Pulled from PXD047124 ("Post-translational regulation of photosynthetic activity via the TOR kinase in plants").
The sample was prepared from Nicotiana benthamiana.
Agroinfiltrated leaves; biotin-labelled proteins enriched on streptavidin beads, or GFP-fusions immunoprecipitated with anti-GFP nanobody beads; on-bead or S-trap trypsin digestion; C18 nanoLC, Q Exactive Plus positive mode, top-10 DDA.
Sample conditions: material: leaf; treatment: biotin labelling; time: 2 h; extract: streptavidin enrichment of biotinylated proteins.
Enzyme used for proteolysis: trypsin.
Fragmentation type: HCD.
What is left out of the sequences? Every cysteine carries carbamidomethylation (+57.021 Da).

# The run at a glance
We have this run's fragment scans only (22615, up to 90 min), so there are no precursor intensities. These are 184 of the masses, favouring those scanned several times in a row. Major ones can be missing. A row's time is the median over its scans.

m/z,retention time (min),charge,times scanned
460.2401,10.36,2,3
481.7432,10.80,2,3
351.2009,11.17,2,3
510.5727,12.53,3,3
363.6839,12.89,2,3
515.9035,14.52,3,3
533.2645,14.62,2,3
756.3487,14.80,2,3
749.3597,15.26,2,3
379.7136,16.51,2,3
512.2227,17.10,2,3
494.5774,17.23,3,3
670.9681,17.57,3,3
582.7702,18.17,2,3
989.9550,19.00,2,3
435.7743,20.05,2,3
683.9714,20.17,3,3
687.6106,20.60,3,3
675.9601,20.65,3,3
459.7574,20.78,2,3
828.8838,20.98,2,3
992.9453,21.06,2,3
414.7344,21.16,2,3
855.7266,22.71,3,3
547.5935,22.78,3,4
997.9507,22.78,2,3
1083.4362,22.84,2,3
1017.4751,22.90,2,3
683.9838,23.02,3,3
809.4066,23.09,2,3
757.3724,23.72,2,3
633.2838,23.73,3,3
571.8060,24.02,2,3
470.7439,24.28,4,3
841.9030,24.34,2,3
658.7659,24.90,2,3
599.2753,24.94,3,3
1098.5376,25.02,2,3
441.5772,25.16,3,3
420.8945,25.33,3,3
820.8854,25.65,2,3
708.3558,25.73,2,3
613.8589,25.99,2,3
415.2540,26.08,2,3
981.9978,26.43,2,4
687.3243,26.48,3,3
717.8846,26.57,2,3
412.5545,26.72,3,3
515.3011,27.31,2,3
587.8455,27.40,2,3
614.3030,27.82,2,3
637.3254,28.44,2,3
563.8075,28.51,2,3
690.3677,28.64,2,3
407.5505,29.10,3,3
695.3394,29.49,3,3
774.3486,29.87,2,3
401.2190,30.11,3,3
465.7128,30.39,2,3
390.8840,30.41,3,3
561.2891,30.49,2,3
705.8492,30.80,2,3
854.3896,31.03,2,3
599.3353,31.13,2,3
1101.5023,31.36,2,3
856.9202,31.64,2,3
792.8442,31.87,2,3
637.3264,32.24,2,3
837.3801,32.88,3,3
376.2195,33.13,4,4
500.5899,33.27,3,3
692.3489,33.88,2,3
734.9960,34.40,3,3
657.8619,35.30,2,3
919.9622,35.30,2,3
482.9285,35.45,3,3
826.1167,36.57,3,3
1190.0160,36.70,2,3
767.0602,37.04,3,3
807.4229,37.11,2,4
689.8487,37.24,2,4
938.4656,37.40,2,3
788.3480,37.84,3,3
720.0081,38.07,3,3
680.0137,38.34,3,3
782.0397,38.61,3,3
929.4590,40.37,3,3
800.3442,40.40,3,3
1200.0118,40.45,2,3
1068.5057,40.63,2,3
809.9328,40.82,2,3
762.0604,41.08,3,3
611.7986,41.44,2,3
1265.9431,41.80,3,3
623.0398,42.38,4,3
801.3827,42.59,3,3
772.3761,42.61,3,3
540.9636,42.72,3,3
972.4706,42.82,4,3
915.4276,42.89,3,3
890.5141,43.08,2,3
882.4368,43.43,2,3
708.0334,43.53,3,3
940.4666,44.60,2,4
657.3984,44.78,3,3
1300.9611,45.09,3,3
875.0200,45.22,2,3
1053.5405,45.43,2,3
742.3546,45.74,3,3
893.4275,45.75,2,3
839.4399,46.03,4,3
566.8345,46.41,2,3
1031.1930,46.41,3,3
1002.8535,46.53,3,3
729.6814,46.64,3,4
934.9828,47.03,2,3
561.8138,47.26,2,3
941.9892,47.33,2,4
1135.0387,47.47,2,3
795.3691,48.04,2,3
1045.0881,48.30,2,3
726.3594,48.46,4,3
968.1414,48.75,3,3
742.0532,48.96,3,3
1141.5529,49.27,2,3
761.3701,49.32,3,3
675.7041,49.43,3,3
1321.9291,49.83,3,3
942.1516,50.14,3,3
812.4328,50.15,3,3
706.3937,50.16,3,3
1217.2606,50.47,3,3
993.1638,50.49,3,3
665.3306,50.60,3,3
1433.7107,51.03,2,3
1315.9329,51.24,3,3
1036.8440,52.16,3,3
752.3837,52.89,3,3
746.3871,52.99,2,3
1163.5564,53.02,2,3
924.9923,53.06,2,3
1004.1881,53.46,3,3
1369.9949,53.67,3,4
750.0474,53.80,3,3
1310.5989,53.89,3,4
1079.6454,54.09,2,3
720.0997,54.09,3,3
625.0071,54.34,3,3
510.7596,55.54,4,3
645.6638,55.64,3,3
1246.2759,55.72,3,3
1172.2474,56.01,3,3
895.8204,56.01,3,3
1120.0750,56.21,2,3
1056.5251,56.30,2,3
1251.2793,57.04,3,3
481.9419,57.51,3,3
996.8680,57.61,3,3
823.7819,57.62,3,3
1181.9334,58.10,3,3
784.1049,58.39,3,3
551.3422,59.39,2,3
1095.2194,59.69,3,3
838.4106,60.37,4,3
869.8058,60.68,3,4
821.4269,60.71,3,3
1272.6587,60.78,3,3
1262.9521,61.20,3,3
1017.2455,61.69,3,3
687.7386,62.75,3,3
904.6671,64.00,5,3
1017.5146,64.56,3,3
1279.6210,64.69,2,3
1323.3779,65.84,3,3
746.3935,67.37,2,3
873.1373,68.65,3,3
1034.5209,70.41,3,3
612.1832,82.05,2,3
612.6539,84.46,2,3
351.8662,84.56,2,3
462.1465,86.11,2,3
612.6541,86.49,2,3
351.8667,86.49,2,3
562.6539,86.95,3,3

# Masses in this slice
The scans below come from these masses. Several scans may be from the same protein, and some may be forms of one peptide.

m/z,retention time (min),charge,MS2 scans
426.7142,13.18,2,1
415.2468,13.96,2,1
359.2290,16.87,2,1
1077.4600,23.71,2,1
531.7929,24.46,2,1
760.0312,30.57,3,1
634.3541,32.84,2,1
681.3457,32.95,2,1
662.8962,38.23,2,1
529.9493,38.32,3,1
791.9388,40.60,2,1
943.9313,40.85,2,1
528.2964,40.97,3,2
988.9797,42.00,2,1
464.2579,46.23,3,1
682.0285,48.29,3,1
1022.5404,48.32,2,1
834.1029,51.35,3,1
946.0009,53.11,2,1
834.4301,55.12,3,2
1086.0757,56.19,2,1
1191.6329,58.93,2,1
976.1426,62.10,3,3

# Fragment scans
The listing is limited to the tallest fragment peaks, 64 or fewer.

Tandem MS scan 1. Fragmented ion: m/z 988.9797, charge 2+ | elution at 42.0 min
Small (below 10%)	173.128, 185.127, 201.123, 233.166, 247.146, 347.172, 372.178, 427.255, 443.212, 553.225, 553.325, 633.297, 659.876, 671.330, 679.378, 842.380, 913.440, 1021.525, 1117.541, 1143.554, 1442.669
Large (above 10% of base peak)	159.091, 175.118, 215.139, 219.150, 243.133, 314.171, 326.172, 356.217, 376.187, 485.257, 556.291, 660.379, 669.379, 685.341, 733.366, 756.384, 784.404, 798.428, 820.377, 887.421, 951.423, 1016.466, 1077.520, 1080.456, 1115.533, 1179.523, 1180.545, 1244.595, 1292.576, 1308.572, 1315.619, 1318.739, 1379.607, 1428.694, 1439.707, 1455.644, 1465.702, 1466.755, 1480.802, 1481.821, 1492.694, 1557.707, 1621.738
Top candidate: LEIELAEVEMPGLM(ox)ACR, confident, 99%
Source protein: Adenosylhomocysteinase (SAHH, P68172, Nicotiana sylvestris)
Peak identities:
m/z 175.118: y1
m/z 553.225: y4
m/z 820.377: y7
m/z 951.423: y8
m/z 1080.456: y9
m/z 1179.523: y10
m/z 1308.572: y11
m/z 1379.607: y12
m/z 1492.694: y13
m/z 1621.738: y14
m/z 243.133: b2
m/z 356.217: b3
m/z 485.257: b4
m/z 669.379: b6
m/z 798.428: b7
m/z 756.384: y7-CH4SO
m/z 887.421: y8-CH4SO
m/z 1016.466: y9-CH4SO
m/z 1115.533: y10-CH4SO
m/z 1428.694: y13-CH4SO
m/z 215.139: a2
m/z 185.127: LA internal
m/z 314.171: ELA internal
m/z 372.178: EIE internal
m/z 427.255: IELA internal
m/z 443.212: ELAE internal

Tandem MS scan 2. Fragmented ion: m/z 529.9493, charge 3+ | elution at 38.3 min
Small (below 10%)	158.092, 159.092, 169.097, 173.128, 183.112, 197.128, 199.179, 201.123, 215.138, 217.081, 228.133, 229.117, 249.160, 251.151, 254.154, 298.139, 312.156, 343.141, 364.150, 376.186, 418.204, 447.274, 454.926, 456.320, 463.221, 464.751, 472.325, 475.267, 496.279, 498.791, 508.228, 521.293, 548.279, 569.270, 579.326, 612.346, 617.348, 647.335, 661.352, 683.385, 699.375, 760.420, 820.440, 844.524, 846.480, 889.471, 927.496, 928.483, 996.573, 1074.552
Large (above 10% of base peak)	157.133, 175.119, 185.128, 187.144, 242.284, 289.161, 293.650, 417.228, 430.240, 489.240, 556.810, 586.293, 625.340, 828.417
Top candidate: AILSEFVEIPAENR, confident, 99%
Source protein: ATP-dependent zinc metalloprotease FTSH, chloroplastic (LOC104219263, A0A1U7W0P9, Nicotiana sylvestris)
Peak identities:
m/z 175.119: y1
m/z 289.161: y2
m/z 418.204: y3
m/z 489.240: y4
m/z 586.293: y5
m/z 293.650: y5^2+
m/z 699.375: y6
m/z 828.417: y7
m/z 927.496: y8
m/z 1074.552: y9
m/z 185.128: b2
m/z 661.352: b6
m/z 760.420: b7
m/z 889.471: b8
m/z 158.092: y1-NH3
m/z 569.270: y5-NH3
m/z 496.279: b5-H2O
m/z 157.133: a2
m/z 169.097: PA internal
m/z 173.128: LS-CO internal
m/z 183.112: LS-H2O internal
m/z 201.123: LS internal
m/z 217.081: SE internal
m/z 229.117: VE internal
m/z 298.139: PAE internal
m/z 364.150: SEF internal
m/z 376.186: EFV internal
m/z 463.221: SEFV internal

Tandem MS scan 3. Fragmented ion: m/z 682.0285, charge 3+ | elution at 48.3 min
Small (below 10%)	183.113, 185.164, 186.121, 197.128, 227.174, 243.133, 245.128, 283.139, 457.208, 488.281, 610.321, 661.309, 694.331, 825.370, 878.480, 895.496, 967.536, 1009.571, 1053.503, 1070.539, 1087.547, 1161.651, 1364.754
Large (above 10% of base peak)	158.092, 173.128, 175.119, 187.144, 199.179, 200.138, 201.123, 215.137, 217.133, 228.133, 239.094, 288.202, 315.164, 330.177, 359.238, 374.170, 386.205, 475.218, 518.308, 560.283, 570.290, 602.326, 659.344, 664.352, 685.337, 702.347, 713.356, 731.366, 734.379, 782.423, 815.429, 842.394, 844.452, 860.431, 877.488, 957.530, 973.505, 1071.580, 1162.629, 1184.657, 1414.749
Top candidate: SLNAPFETINILENEALR, confident, 99%
Source protein: Monothiol glutaredoxin-S7, chloroplastic (LOC104228894, A0A1U7WMD1, Nicotiana sylvestris)
Peak identities:
m/z 175.119: y1
m/z 288.202: y2
m/z 359.238: y3
m/z 488.281: y4
m/z 602.326: y5
m/z 731.366: y6
m/z 844.452: y7
m/z 957.530: y8
m/z 1071.580: y9
m/z 1184.657: y10
m/z 1414.749: y12
m/z 201.123: b2
m/z 315.164: b3
m/z 386.205: b4
m/z 973.505: b9
m/z 1087.547: b10
m/z 158.092: y1-NH3
m/z 713.356: y6-H2O
m/z 183.113: b2-H2O
m/z 842.394: b8-H2O
m/z 173.128: a2
m/z 187.144: TI-CO internal
m/z 197.128: TI-H2O internal
m/z 199.179: IL-CO internal
m/z 200.138: LN-CO internal
m/z 215.137: TI internal
m/z 217.133: PF-CO internal
m/z 227.174: IL internal
m/z 228.133: LN internal
m/z 243.133: LE internal
m/z 245.128: PF internal
m/z 283.139: NAP internal
m/z 374.170: PFE internal
m/z 475.218: PFET internal
m/z 702.347: PFETIN internal

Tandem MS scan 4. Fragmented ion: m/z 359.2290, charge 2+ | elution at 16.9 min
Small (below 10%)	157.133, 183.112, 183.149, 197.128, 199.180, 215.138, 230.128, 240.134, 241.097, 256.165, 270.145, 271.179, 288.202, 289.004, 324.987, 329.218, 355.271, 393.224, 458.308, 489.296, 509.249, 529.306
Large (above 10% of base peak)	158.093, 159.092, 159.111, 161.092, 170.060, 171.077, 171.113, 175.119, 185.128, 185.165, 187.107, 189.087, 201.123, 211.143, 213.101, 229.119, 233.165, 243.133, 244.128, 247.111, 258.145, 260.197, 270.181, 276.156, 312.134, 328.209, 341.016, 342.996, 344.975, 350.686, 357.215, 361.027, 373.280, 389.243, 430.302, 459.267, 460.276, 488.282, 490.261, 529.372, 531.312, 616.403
Top candidate: TSVGLLK, fairly confident, 95%
Source protein: Phospholipase D (NbPLD_alpha, A0A0M3VGN3, Nicotiana benthamiana)
Peak identities:
m/z 260.197: y2
m/z 373.280: y3
m/z 430.302: y4
m/z 529.372: y5
m/z 616.403: y6
m/z 189.087: b2
m/z 355.271: y3-H2O
m/z 171.077: b2-H2O
m/z 270.145: b3-H2O
m/z 161.092: a2
m/z 244.128: SVG internal
m/z 270.181: VGL internal
m/z 357.215: SVGL internal

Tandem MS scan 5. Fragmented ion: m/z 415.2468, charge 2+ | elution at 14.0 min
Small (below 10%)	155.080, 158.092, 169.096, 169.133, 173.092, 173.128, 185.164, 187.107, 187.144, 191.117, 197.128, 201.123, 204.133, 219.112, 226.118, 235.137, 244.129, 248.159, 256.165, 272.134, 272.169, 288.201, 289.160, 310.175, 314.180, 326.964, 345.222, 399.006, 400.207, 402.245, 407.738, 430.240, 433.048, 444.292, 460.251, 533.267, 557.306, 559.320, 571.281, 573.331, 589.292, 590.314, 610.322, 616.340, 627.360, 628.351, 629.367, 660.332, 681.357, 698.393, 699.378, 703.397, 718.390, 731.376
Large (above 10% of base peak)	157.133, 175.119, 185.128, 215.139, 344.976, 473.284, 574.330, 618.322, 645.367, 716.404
Top candidate: IAATALNR, confident, 99%
Source protein: Quinone oxidoreductase PIG3 (LOC104237452, A0A1U7XSP3, Nicotiana sylvestris)
Peak identities:
m/z 175.119: y1
m/z 289.160: y2
m/z 402.245: y3
m/z 473.284: y4
m/z 574.330: y5
m/z 645.367: y6
m/z 716.404: y7
m/z 185.128: b2
m/z 256.165: b3
m/z 158.092: y1-NH3
m/z 272.134: y2-NH3
m/z 557.306: y5-NH3
m/z 627.360: y6-H2O
m/z 314.180: y6-H2O^2+
m/z 698.393: y7-H2O
m/z 699.378: y7-NH3
m/z 157.133: a2
m/z 155.080: AT-H2O internal
m/z 173.092: AT internal
m/z 226.118: AAT-H2O internal
m/z 244.129: AAT internal

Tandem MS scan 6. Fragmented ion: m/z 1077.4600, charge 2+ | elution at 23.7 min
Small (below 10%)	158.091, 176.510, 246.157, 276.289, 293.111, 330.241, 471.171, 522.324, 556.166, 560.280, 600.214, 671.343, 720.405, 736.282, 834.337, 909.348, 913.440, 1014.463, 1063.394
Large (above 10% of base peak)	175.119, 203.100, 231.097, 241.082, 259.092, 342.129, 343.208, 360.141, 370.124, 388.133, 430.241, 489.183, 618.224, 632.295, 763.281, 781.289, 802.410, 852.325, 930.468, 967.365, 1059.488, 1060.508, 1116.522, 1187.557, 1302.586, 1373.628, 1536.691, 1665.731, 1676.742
Top candidate: no peptide assigned

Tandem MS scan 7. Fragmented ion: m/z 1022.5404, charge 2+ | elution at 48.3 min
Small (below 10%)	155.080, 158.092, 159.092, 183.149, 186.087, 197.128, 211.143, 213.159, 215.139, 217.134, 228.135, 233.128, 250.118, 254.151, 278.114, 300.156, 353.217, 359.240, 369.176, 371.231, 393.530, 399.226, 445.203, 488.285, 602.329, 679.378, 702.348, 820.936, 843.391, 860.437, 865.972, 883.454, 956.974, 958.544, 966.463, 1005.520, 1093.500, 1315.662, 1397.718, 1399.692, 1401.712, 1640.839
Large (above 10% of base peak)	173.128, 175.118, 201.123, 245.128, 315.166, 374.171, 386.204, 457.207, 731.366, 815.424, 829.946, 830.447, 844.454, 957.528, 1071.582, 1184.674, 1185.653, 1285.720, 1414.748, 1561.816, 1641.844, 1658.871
The same neutral mass as scan 3, in a different charge state and at about the same time. The peaks in common include that scan's y4, y5, y6, y7, y8, y9, y10 and y12.
Top candidate: SLNAPFETINILENEALR, confident, 99%
Source protein: Monothiol glutaredoxin-S7, chloroplastic (LOC104228894, A0A1U7WMD1, Nicotiana sylvestris)
Peak identities:
m/z 175.118: y1
m/z 359.240: y3
m/z 488.285: y4
m/z 602.329: y5
m/z 731.366: y6
m/z 844.454: y7
m/z 957.528: y8
m/z 1071.582: y9
m/z 1184.674: y10
m/z 1285.720: y11
m/z 1414.748: y12
m/z 1561.816: y13
m/z 1658.871: y14
m/z 829.946: y14^2+
m/z 201.123: b2
m/z 315.166: b3
m/z 386.204: b4
m/z 158.092: y1-NH3
m/z 1397.718: y12-NH3
m/z 1640.839: y14-H2O
m/z 1641.844: y14-NH3
m/z 820.936: y14-H2O^2+
m/z 369.176: b4-NH3
m/z 843.391: b8-NH3
m/z 173.128: a2
m/z 186.087: NA internal
m/z 197.128: TI-H2O internal
m/z 215.139: TI internal
m/z 217.134: PF-CO internal
m/z 228.135: LN internal
m/z 245.128: PF internal
m/z 374.171: PFE internal
m/z 702.348: PFETIN internal
m/z 830.447: y14^2+ iso1

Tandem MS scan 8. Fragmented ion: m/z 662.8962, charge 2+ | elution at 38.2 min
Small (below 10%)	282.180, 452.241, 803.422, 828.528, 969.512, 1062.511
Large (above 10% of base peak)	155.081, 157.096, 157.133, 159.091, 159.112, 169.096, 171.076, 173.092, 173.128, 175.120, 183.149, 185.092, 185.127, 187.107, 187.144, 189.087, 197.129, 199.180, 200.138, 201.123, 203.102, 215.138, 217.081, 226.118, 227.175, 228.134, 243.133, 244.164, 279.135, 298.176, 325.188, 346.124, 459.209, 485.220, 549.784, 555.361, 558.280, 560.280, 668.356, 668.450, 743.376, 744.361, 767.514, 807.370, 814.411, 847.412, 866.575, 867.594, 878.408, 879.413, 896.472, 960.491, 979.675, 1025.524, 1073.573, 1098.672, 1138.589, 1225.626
Top candidate: SEELVVLPLVAR, confident, 99%
Source protein: Uncharacterized protein LOC104242852 isoform X1 (LOC104242852, A0A1U7Y2T5, Nicotiana sylvestris)
Peak identities:
m/z 175.120: y1
m/z 555.361: y5
m/z 668.450: y6
m/z 767.514: y7
m/z 866.575: y8
m/z 979.675: y9
m/z 217.081: b2
m/z 346.124: b3
m/z 459.209: b4
m/z 558.280: b5
m/z 189.087: a2

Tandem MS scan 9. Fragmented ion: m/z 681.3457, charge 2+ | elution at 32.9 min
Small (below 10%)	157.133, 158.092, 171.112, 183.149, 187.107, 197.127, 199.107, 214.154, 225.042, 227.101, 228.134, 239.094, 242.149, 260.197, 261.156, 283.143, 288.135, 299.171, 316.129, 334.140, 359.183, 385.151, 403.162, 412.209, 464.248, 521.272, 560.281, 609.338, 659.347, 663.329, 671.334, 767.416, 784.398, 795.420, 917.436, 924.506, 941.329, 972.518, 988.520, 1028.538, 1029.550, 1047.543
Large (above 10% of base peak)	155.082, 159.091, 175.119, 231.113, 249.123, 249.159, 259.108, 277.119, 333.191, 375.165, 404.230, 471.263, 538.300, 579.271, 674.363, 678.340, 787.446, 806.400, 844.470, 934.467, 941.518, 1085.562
Top candidate: EFGSPGLGNVAWK, confident, 99%
Source protein: Cellulose synthase (LOC104245471, A0A1U7YBQ4, Nicotiana sylvestris)
Peak identities:
m/z 333.191: y2
m/z 404.230: y3
m/z 674.363: y6
m/z 787.446: y7
m/z 844.470: y8
m/z 941.518: y9
m/z 471.263: y9^2+
m/z 1028.538: y10
m/z 1085.562: y11
m/z 277.119: b2
m/z 334.140: b3
m/z 924.506: y9-NH3
m/z 259.108: b2-H2O
m/z 316.129: b3-H2O
m/z 403.162: b4-H2O
m/z 249.123: a2
m/z 155.082: PG internal
m/z 171.112: GL internal
m/z 228.134: GLG internal
m/z 538.300: PGLGNV internal
m/z 159.091: imm(W)
m/z 1029.550: y10 iso1

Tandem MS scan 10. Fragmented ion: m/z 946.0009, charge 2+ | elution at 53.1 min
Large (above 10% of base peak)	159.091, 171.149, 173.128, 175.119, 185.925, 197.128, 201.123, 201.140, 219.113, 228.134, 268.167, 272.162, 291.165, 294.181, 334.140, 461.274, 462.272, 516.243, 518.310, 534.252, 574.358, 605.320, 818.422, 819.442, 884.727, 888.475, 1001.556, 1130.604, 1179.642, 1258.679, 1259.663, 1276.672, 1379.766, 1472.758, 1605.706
Top candidate: SLAFDVQELADQLGLGSK, fairly confident, 90%
Source protein: Uncharacterized protein LOC104219833 isoform X1 (LOC104219833, A0A1U7W2M7, Nicotiana sylvestris)
Peak identities:
m/z 291.165: y3
m/z 461.274: y5
m/z 574.358: y6
m/z 888.475: y9
m/z 1001.556: y10
m/z 1130.604: y11
m/z 1258.679: y12
m/z 1472.758: y14
m/z 201.123: b2
m/z 272.162: b3
m/z 534.252: b5
m/z 516.243: b5-H2O
m/z 173.128: a2
m/z 219.113: AF internal
m/z 228.134: VQ internal
m/z 334.140: AFD internal

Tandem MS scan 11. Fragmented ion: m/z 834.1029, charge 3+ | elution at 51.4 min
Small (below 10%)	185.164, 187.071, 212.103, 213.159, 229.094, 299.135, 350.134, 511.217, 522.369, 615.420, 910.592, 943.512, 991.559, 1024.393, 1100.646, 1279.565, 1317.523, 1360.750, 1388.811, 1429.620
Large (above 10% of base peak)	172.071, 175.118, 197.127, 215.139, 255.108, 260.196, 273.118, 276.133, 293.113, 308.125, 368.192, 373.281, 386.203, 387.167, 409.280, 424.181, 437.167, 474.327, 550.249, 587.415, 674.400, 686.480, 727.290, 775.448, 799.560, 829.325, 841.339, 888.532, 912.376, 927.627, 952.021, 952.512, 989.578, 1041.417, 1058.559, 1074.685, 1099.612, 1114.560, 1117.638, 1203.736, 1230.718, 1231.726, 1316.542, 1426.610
Top candidate: NGTIPDPNSTDNAEFQLVLTIIK, confident, 99%
Source protein: Adenosylhomocysteinase (SAHH, P68172, Nicotiana sylvestris)
Peak identities:
m/z 260.196: y2
m/z 373.281: y3
m/z 474.327: y4
m/z 587.415: y5
m/z 686.480: y6
m/z 799.560: y7
m/z 927.627: y8
m/z 1074.685: y9
m/z 1203.736: y10
m/z 1388.811: y12
m/z 952.021: y17^2+
m/z 172.071: b2
m/z 273.118: b3
m/z 386.203: b4
m/z 1426.610: b14
m/z 910.592: y8-NH3
m/z 943.512: y17-NH3^2+
m/z 255.108: b3-H2O
m/z 368.192: b4-H2O
m/z 1279.565: b13-H2O
m/z 185.164: LV-CO internal
m/z 197.127: TI-H2O internal
m/z 212.103: PN internal
m/z 213.159: LV internal
m/z 215.139: TI internal
m/z 276.133: FQ internal
m/z 299.135: PNS internal
m/z 424.181: PDPN internal
m/z 511.217: PDPNS internal
Probable second peptide in the scan: SGYELQTLTSWLLR/2 at m/z 833.94, with y1 175.118, b3 308.125, b4 437.167, b5 550.249, y5 674.400, y6 775.448, y7 888.532, y8 989.578, y9 1117.638, y10 1230.718

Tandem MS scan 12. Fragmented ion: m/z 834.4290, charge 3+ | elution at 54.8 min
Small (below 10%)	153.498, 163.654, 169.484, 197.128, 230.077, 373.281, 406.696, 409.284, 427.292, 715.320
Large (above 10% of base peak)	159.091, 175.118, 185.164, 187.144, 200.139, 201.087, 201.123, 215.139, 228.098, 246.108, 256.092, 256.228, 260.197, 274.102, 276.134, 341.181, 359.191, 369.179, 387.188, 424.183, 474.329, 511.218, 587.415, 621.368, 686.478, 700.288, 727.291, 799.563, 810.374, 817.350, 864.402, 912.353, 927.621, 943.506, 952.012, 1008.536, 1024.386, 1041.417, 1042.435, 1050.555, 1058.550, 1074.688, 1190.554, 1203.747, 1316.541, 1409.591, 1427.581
Against scan 11, this peptide measures about 0.98 Da heavier. The peaks in common include that scan's y4, y5, y6, y7, y8, y9, y10 and y17^2+. Moved by the same mass: that scan's b3 to 274.102, b4 to 387.188, b14 to 1427.581.
Top candidate: N(deam)GTIPDPNSTDNAEFQLVLTIIK, confident, 98%
Source protein: Adenosylhomocysteinase (SAHH, P68172, Nicotiana sylvestris)
Peak identities:
m/z 260.197: y2
m/z 373.281: y3
m/z 187.144: y3^2+
m/z 474.329: y4
m/z 587.415: y5
m/z 686.478: y6
m/z 799.563: y7
m/z 927.621: y8
m/z 1074.688: y9
m/z 1203.747: y10
m/z 952.012: y17^2+
m/z 274.102: b3
m/z 387.188: b4
m/z 810.374: b8
m/z 1427.581: b14
m/z 943.506: y17-NH3^2+
m/z 256.092: b3-H2O
m/z 369.179: b4-H2O
m/z 1409.591: b14-H2O
m/z 246.108: a3
m/z 359.191: a4
m/z 197.128: TI-H2O internal
m/z 201.087: AE internal
m/z 215.139: TI internal
m/z 230.077: DN internal
m/z 276.134: FQ internal
m/z 424.183: PDPN internal
m/z 427.292: LVLT internal
m/z 511.218: PDPNS internal

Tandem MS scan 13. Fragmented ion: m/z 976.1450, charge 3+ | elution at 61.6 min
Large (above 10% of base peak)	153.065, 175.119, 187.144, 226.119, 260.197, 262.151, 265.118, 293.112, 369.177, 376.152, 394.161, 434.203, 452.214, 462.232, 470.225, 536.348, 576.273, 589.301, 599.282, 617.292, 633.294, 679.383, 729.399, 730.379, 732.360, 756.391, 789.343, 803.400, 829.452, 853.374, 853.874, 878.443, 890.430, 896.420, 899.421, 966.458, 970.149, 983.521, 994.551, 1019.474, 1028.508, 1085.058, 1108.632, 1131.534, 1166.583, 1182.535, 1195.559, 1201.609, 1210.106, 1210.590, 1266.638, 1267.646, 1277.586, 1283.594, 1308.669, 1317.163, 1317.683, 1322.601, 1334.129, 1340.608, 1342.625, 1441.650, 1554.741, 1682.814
Top candidate: YETLSYLPDLSEEQLLSEIEYLLK and a calcium ion in place of two protons (+37.947 Da), position not fixed by the fragments, tentative, 40%
Source protein: Ribulose bisphosphate carboxylase small subunit, chloroplastic (LOC107771723, Q84QE5, Nicotiana tabacum), if the peptide is right
Peak identities:
m/z 260.197: y2
m/z 187.144: y3^2+
m/z 536.348: y4
m/z 994.551: y8
m/z 1210.590: y20^2+
m/z 1317.683: y22^2+
m/z 293.112: b2
m/z 394.161: b3
m/z 1201.609: y20-H2O^2+
m/z 1308.669: y22-H2O^2+
m/z 376.152: b3-H2O
m/z 576.273: b5-H2O
m/z 265.118: a2
m/z 970.149: precursor-H2O^3+

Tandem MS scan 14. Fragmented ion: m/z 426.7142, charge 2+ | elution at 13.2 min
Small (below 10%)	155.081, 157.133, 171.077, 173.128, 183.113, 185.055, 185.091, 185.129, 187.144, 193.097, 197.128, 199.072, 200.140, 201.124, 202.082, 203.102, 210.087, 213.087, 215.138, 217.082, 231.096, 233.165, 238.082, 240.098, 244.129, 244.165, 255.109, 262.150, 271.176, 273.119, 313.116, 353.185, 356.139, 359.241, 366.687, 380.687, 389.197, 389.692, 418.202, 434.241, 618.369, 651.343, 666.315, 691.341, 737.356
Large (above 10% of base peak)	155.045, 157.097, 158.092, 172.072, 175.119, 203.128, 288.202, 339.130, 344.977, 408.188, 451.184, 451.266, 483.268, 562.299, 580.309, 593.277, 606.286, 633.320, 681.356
Top candidate: GNTEYLR, confident, 99%
Source protein: Proteasome subunit beta (LOC104217034, A0A1U7VGL6, Nicotiana sylvestris)
Peak identities:
m/z 175.119: y1
m/z 288.202: y2
m/z 451.266: y3
m/z 580.309: y4
m/z 681.356: y5
m/z 172.072: b2
m/z 273.119: b3
m/z 158.092: y1-NH3
m/z 271.176: y2-NH3
m/z 434.241: y3-NH3
m/z 562.299: y4-H2O
m/z 389.197: y6-H2O^2+
m/z 389.692: y6-NH3^2+
m/z 155.045: b2-NH3
m/z 255.109: b3-H2O
m/z 418.202: precursor-NH3^2+
m/z 203.102: TE-CO internal
m/z 213.087: TE-H2O internal
m/z 231.096: TE internal

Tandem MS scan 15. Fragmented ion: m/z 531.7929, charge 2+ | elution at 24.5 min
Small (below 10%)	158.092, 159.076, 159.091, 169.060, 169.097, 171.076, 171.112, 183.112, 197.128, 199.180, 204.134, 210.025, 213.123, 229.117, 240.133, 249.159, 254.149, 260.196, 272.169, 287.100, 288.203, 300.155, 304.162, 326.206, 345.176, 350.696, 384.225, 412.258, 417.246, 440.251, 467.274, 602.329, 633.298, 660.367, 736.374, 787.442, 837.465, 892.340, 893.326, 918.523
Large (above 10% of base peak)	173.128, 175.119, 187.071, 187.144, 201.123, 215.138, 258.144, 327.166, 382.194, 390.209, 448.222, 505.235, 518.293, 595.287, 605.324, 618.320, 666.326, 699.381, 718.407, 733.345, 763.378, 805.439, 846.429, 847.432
Top candidate: SGLSLSTIER, confident, 99%
Source protein: Uncharacterized protein LOC104218281 (LOC104218281, A0A1U7VQ03, Nicotiana sylvestris)
Peak identities:
m/z 175.119: y1
m/z 304.162: y2
m/z 417.246: y3
m/z 518.293: y4
m/z 605.324: y5
m/z 718.407: y6
m/z 805.439: y7
m/z 918.523: y8
m/z 258.144: b3
m/z 345.176: b4
m/z 158.092: y1-NH3
m/z 240.133: b3-H2O
m/z 327.166: b4-H2O
m/z 440.251: b5-H2O
Probable second peptide in the scan: EGLPAFPM(ox)GK/2 at m/z 531.77, with b2 187.071, y2 204.134, b3 300.155, y4 448.222, y5 595.287, y6 666.326, y7 763.378

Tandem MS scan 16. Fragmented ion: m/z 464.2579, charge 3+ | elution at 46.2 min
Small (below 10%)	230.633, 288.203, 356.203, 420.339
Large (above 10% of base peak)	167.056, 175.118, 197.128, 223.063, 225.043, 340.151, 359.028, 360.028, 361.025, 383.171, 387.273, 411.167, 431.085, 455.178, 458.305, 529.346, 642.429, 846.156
Top candidate: ELDDYLLAAVIR, confident, 99%
Source protein: Uncharacterized protein LOC104218021 (LOC104218021, A0A1U7VP30, Nicotiana sylvestris)
Peak identities:
m/z 175.118: y1
m/z 288.203: y2
m/z 387.273: y3
m/z 458.305: y4
m/z 529.346: y5
m/z 642.429: y6
m/z 340.151: b3-H2O
m/z 455.178: b4-H2O

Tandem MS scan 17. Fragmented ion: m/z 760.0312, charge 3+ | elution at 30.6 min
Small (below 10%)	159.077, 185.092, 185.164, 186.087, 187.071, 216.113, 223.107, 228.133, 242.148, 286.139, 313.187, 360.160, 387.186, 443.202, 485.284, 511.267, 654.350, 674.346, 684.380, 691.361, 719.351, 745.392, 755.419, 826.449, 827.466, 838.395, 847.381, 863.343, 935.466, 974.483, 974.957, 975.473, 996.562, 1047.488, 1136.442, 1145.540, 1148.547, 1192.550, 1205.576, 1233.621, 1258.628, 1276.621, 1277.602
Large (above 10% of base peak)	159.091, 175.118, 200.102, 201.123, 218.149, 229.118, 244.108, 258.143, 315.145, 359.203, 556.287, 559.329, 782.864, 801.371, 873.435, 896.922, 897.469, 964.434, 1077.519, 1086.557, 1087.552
Top candidate: VETGVVEGDTVSMHYDPMIAK, confident, 99%
Source protein: Methylcrotonoyl-CoA carboxylase subunit alpha, mitochondrial (LOC104216169, A0A1U7VDQ2, Nicotiana sylvestris)
Peak identities:
m/z 218.149: y2
m/z 559.329: y5
m/z 674.346: y6
m/z 974.483: y8
m/z 1192.550: y10
m/z 782.864: y14^2+
m/z 847.381: y15^2+
m/z 896.922: y16^2+
m/z 974.957: y18^2+
m/z 229.118: b2
m/z 387.186: b4
m/z 201.123: a2

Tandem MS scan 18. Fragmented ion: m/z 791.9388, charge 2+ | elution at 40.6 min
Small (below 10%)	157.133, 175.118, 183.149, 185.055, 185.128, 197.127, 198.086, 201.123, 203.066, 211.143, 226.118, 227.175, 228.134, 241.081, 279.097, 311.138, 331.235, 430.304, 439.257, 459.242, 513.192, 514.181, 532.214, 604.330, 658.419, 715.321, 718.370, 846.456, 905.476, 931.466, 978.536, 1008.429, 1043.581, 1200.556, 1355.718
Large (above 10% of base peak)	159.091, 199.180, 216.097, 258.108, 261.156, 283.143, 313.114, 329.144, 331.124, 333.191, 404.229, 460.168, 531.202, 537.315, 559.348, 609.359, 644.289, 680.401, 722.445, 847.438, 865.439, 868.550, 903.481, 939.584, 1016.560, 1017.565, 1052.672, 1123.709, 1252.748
Top candidate: DSQEALAPLVEVAIK, tentative, 50%; DSQEALAPLVEVALK, tentative, 50%
I/L variants: identical fragment masses.
Source protein: phosphoglucomutase (alpha-D-glucose-1,6-bisphosphate-dependent) (LOC104221526, A0A1U7W8A7, Nicotiana sylvestris)
Peak identities (best match):
m/z 331.235: y3
m/z 430.304: y4
m/z 559.348: y5
m/z 658.419: y6
m/z 868.550: y8
m/z 939.584: y9
m/z 1052.672: y10
m/z 1123.709: y11
m/z 1252.748: y12
m/z 203.066: b2
m/z 331.124: b3
m/z 460.168: b4
m/z 531.202: b5
m/z 644.289: b6
m/z 715.321: b7
m/z 185.055: b2-H2O
m/z 313.114: b3-H2O
m/z 513.192: b5-H2O
m/z 514.181: b5-NH3
m/z 157.133: AL-CO internal
m/z 183.149: PL-CO internal
m/z 185.128: AL internal
m/z 198.086: SQ-H2O internal
m/z 211.143: PL internal
m/z 216.097: SQ internal
m/z 258.108: QE internal
m/z 311.138: QEA-H2O internal
m/z 329.144: QEA internal
m/z 439.257: PLVE internal
m/z 609.359: PLVEVA internal

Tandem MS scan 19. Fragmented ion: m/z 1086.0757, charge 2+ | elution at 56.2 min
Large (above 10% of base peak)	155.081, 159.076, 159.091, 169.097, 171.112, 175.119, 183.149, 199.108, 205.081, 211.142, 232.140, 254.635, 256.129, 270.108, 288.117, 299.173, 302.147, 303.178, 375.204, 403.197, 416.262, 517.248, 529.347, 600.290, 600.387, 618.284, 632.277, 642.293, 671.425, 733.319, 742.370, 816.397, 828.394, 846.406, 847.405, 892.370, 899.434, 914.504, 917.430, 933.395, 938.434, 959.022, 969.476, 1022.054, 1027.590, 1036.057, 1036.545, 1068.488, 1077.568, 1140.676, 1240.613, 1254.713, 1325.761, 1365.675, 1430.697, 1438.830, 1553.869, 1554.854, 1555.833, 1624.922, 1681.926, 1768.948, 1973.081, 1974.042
Top candidate: TPGFSGADLANLLNEAAILAGR, confident, 99%
Source protein: ATP-dependent zinc metalloprotease FTSH, chloroplastic (LOC104219263, A0A1U7W0P9, Nicotiana sylvestris)
Peak identities:
m/z 175.119: y1
m/z 232.140: y2
m/z 303.178: y3
m/z 416.262: y4
m/z 529.347: y5
m/z 600.387: y6
m/z 671.425: y7
m/z 914.504: y9
m/z 1027.590: y10
m/z 1140.676: y11
m/z 1254.713: y12
m/z 1325.761: y13
m/z 1438.830: y14
m/z 1553.869: y15
m/z 1624.922: y16
m/z 1681.926: y17
m/z 1768.948: y18
m/z 1973.081: y20
m/z 199.108: b2
m/z 256.129: b3
m/z 403.197: b4
m/z 618.284: b7
m/z 733.319: b8
m/z 846.406: b9
m/z 917.430: b10
m/z 600.290: b7-H2O
m/z 828.394: b9-H2O
m/z 899.434: b10-H2O
m/z 1240.613: b13-NH3
m/z 171.112: a2
m/z 375.204: a4
m/z 1077.568: precursor-NH3^2+
m/z 155.081: PG internal
m/z 299.173: LAN internal

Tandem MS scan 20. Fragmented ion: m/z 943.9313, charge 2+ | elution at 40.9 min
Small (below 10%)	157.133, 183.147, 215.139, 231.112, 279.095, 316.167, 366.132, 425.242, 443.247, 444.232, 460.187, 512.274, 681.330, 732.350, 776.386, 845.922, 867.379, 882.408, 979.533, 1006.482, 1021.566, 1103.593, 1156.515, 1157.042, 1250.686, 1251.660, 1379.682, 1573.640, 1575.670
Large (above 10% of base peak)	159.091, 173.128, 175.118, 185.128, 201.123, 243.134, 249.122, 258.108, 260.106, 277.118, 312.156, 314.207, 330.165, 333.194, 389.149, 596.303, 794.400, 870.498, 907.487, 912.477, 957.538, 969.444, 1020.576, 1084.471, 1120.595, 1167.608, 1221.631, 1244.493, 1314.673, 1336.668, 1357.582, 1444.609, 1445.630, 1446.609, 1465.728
Top candidate: SILESLCDSSNSNFWK, confident, 99%
Source protein: V-type proton ATPase subunit C (LOC104234953, A0A1U7XB84, Nicotiana sylvestris)
Peak identities:
m/z 333.194: y2
m/z 681.330: y5
m/z 882.408: y7
m/z 969.444: y8
m/z 1084.471: y9
m/z 1244.493: y10
m/z 1357.582: y11
m/z 1444.609: y12
m/z 1573.640: y13
m/z 201.123: b2
m/z 314.207: b3
m/z 443.247: b4
m/z 316.167: y2-NH3
m/z 425.242: b4-H2O
m/z 512.274: b5-H2O
m/z 173.128: a2
m/z 312.156: LES-H2O internal
m/z 330.165: LES internal
m/z 389.149: LCD internal
m/z 159.091: imm(W)
Probable second peptide in the scan: LAMQEFM(ox)ILPTGASSFK/2 at m/z 943.97, with b2 185.128, y6 596.303, y8 794.400, y9 907.487, y10 1020.576, y11 1167.608, y12 1314.673

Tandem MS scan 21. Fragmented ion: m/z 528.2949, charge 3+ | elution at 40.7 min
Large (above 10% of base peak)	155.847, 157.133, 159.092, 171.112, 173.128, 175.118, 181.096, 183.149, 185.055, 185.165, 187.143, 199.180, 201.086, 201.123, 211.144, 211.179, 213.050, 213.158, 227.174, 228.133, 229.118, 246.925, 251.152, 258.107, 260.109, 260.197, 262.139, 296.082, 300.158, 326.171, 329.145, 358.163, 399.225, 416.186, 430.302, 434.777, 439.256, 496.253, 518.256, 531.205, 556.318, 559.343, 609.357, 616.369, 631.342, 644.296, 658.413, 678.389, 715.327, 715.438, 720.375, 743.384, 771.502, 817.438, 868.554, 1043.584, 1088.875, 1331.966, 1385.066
Top candidate: DSQEALAPLVEVAIK, tentative, 50%; DSQEALAPLVEVALK, tentative, 50%
I/L variants: identical fragment masses.
Source protein: phosphoglucomutase (alpha-D-glucose-1,6-bisphosphate-dependent) (LOC104221526, A0A1U7W8A7, Nicotiana sylvestris)
Peak identities (best match):
m/z 260.197: y2
m/z 430.302: y4
m/z 559.343: y5
m/z 658.413: y6
m/z 771.502: y7
m/z 868.554: y8
m/z 434.777: y8^2+
m/z 531.205: b5
m/z 644.296: b6
m/z 715.327: b7
m/z 185.055: b2-H2O
m/z 300.158: EVA internal
m/z 329.145: QEA internal
m/z 399.225: VEVA internal
m/z 439.256: PLVE internal

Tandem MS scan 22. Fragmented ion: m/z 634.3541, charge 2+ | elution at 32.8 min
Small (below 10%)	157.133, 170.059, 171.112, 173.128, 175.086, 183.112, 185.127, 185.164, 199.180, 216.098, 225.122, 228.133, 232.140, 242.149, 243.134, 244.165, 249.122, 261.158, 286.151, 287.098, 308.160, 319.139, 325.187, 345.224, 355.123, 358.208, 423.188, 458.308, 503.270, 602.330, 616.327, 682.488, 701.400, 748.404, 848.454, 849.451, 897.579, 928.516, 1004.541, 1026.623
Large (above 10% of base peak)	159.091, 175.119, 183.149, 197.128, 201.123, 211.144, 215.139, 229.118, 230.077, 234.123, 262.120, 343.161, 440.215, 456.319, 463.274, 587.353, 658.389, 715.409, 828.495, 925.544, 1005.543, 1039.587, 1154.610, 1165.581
Top candidate: IDNPIGAELIGR, confident, 99%
Source protein: Phospholipase D (LOC104213071, A0A1U7V739, Nicotiana sylvestris)
Peak identities:
m/z 175.119: y1
m/z 232.140: y2
m/z 345.224: y3
m/z 458.308: y4
m/z 587.353: y5
m/z 658.389: y6
m/z 715.409: y7
m/z 358.208: y7^2+
m/z 828.495: y8
m/z 925.544: y9
m/z 463.274: y9^2+
m/z 1039.587: y10
m/z 1154.610: y11
m/z 229.118: b2
m/z 343.161: b3
m/z 440.215: b4
m/z 423.188: b4-NH3
m/z 201.123: a2
m/z 171.112: IG internal
m/z 183.149: PI-CO internal
m/z 211.144: PI internal
m/z 215.139: EL-CO internal
m/z 225.122: EL-H2O internal
m/z 230.077: DN internal
m/z 242.149: IGA internal
m/z 243.134: EL internal
m/z 325.187: NPI internal

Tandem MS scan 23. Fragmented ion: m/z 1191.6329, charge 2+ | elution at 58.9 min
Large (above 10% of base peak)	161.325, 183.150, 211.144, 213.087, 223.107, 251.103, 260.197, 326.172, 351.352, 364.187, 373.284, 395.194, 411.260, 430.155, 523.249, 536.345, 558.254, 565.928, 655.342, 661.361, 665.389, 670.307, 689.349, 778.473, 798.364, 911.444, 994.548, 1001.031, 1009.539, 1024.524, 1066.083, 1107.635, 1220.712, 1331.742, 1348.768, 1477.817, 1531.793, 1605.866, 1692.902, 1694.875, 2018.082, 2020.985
Top candidate: SYLPDLSEEQLLSEIEYLLK, fairly confident, 90%
Source protein: Ribulose bisphosphate carboxylase small subunit, chloroplastic (LOC107771723, Q84QE5, Nicotiana tabacum)
Peak identities:
m/z 260.197: y2
m/z 373.284: y3
m/z 536.345: y4
m/z 665.389: y5
m/z 778.473: y6
m/z 994.548: y8
m/z 1107.635: y9
m/z 1220.712: y10
m/z 1348.768: y11
m/z 1477.817: y12
m/z 251.103: b2
m/z 364.187: b3
m/z 689.349: b6
m/z 1331.742: y11-NH3
m/z 1001.031: y17-H2O^2+
m/z 558.254: b5-H2O
m/z 223.107: a2
m/z 661.361: a6
m/z 183.150: LP-CO internal
m/z 211.144: LP internal
m/z 213.087: PD internal
m/z 326.172: LPD internal

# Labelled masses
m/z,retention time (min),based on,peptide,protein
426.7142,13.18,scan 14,GNTEYLR,Proteasome subunit beta (A0A1U7VGL6)
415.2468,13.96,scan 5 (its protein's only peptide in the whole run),IAATALNR,Quinone oxidoreductase PIG3 (A0A1U7XSP3) (rests on one peptide)
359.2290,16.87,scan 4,TSVGLLK,Phospholipase D (A0A0M3VGN3)
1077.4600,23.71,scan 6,unknown,-
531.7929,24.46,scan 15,SGLSLSTIER,Uncharacterized protein LOC104218281 (A0A1U7VQ03)
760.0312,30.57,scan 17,VETGVVEGDTVSMHYDPMIAK,"Methylcrotonoyl-CoA carboxylase subunit alpha, mitochondrial (A0A1U7VDQ2)"
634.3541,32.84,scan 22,IDNPIGAELIGR,Phospholipase D (A0A1U7V739)
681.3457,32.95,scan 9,EFGSPGLGNVAWK,Cellulose synthase (A0A1U7YBQ4)
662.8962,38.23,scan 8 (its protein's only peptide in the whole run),SEELVVLPLVAR,Uncharacterized protein LOC104242852 isoform X1 (A0A1U7Y2T5) (rests on one peptide)
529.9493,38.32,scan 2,AILSEFVEIPAENR,"ATP-dependent zinc metalloprotease FTSH, chloroplastic (A0A1U7W0P9)"
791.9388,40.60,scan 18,DSQEALAPLVEVAIK (I or L uncertain),"phosphoglucomutase (alpha-D-glucose-1,6-bisphosphate-dependent) (A0A1U7W8A7)"
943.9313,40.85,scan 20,SILESLCDSSNSNFWK,V-type proton ATPase subunit C (A0A1U7XB84)
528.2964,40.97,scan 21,DSQEALAPLVEVAIK (I or L uncertain),"phosphoglucomutase (alpha-D-glucose-1,6-bisphosphate-dependent) (A0A1U7W8A7)"
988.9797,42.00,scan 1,LEIELAEVEMPGLM(ox)ACR,SAHH
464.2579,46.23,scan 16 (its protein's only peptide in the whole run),ELDDYLLAAVIR,Uncharacterized protein LOC104218021 (A0A1U7VP30) (rests on one peptide)
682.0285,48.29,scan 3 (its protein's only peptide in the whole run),SLNAPFETINILENEALR,"Monothiol glutaredoxin-S7, chloroplastic (A0A1U7WMD1) (rests on one peptide)"
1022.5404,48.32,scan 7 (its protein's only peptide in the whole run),SLNAPFETINILENEALR,"Monothiol glutaredoxin-S7, chloroplastic (A0A1U7WMD1) (rests on one peptide)"
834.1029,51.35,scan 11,NGTIPDPNSTDNAEFQLVLTIIK,SAHH
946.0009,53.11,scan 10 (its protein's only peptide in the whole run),SLAFDVQELADQLGLGSK,Uncharacterized protein LOC104219833 isoform X1 (A0A1U7W2M7) (rests on one peptide)
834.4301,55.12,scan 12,N(deam)GTIPDPNSTDNAEFQLVLTIIK,SAHH
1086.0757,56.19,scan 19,TPGFSGADLANLLNEAAILAGR,"ATP-dependent zinc metalloprotease FTSH, chloroplastic (A0A1U7W0P9)"
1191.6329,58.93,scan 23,SYLPDLSEEQLLSEIEYLLK,"Ribulose bisphosphate carboxylase small subunit, chloroplastic (Q84QE5)"
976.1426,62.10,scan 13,"YETLSYLPDLSEEQLLSEIEYLLK and a calcium ion in place of two protons (+37.947 Da), position not fixed by the fragments (only a guess)","Ribulose bisphosphate carboxylase small subunit, chloroplastic (Q84QE5), if the peptide is right"

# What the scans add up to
- Scans 1, 11 and 12: 2 peptides of Adenosylhomocysteinase (SAHH, P68172, Nicotiana sylvestris). These scans cover residues 27-43 and 160-182 of its 485 residues.
- Scans 2 and 19: 2 peptides of ATP-dependent zinc metalloprotease FTSH, chloroplastic (LOC104219263, A0A1U7W0P9, Nicotiana sylvestris). These scans cover residues 432-453 and 669-682 of its 693 residues.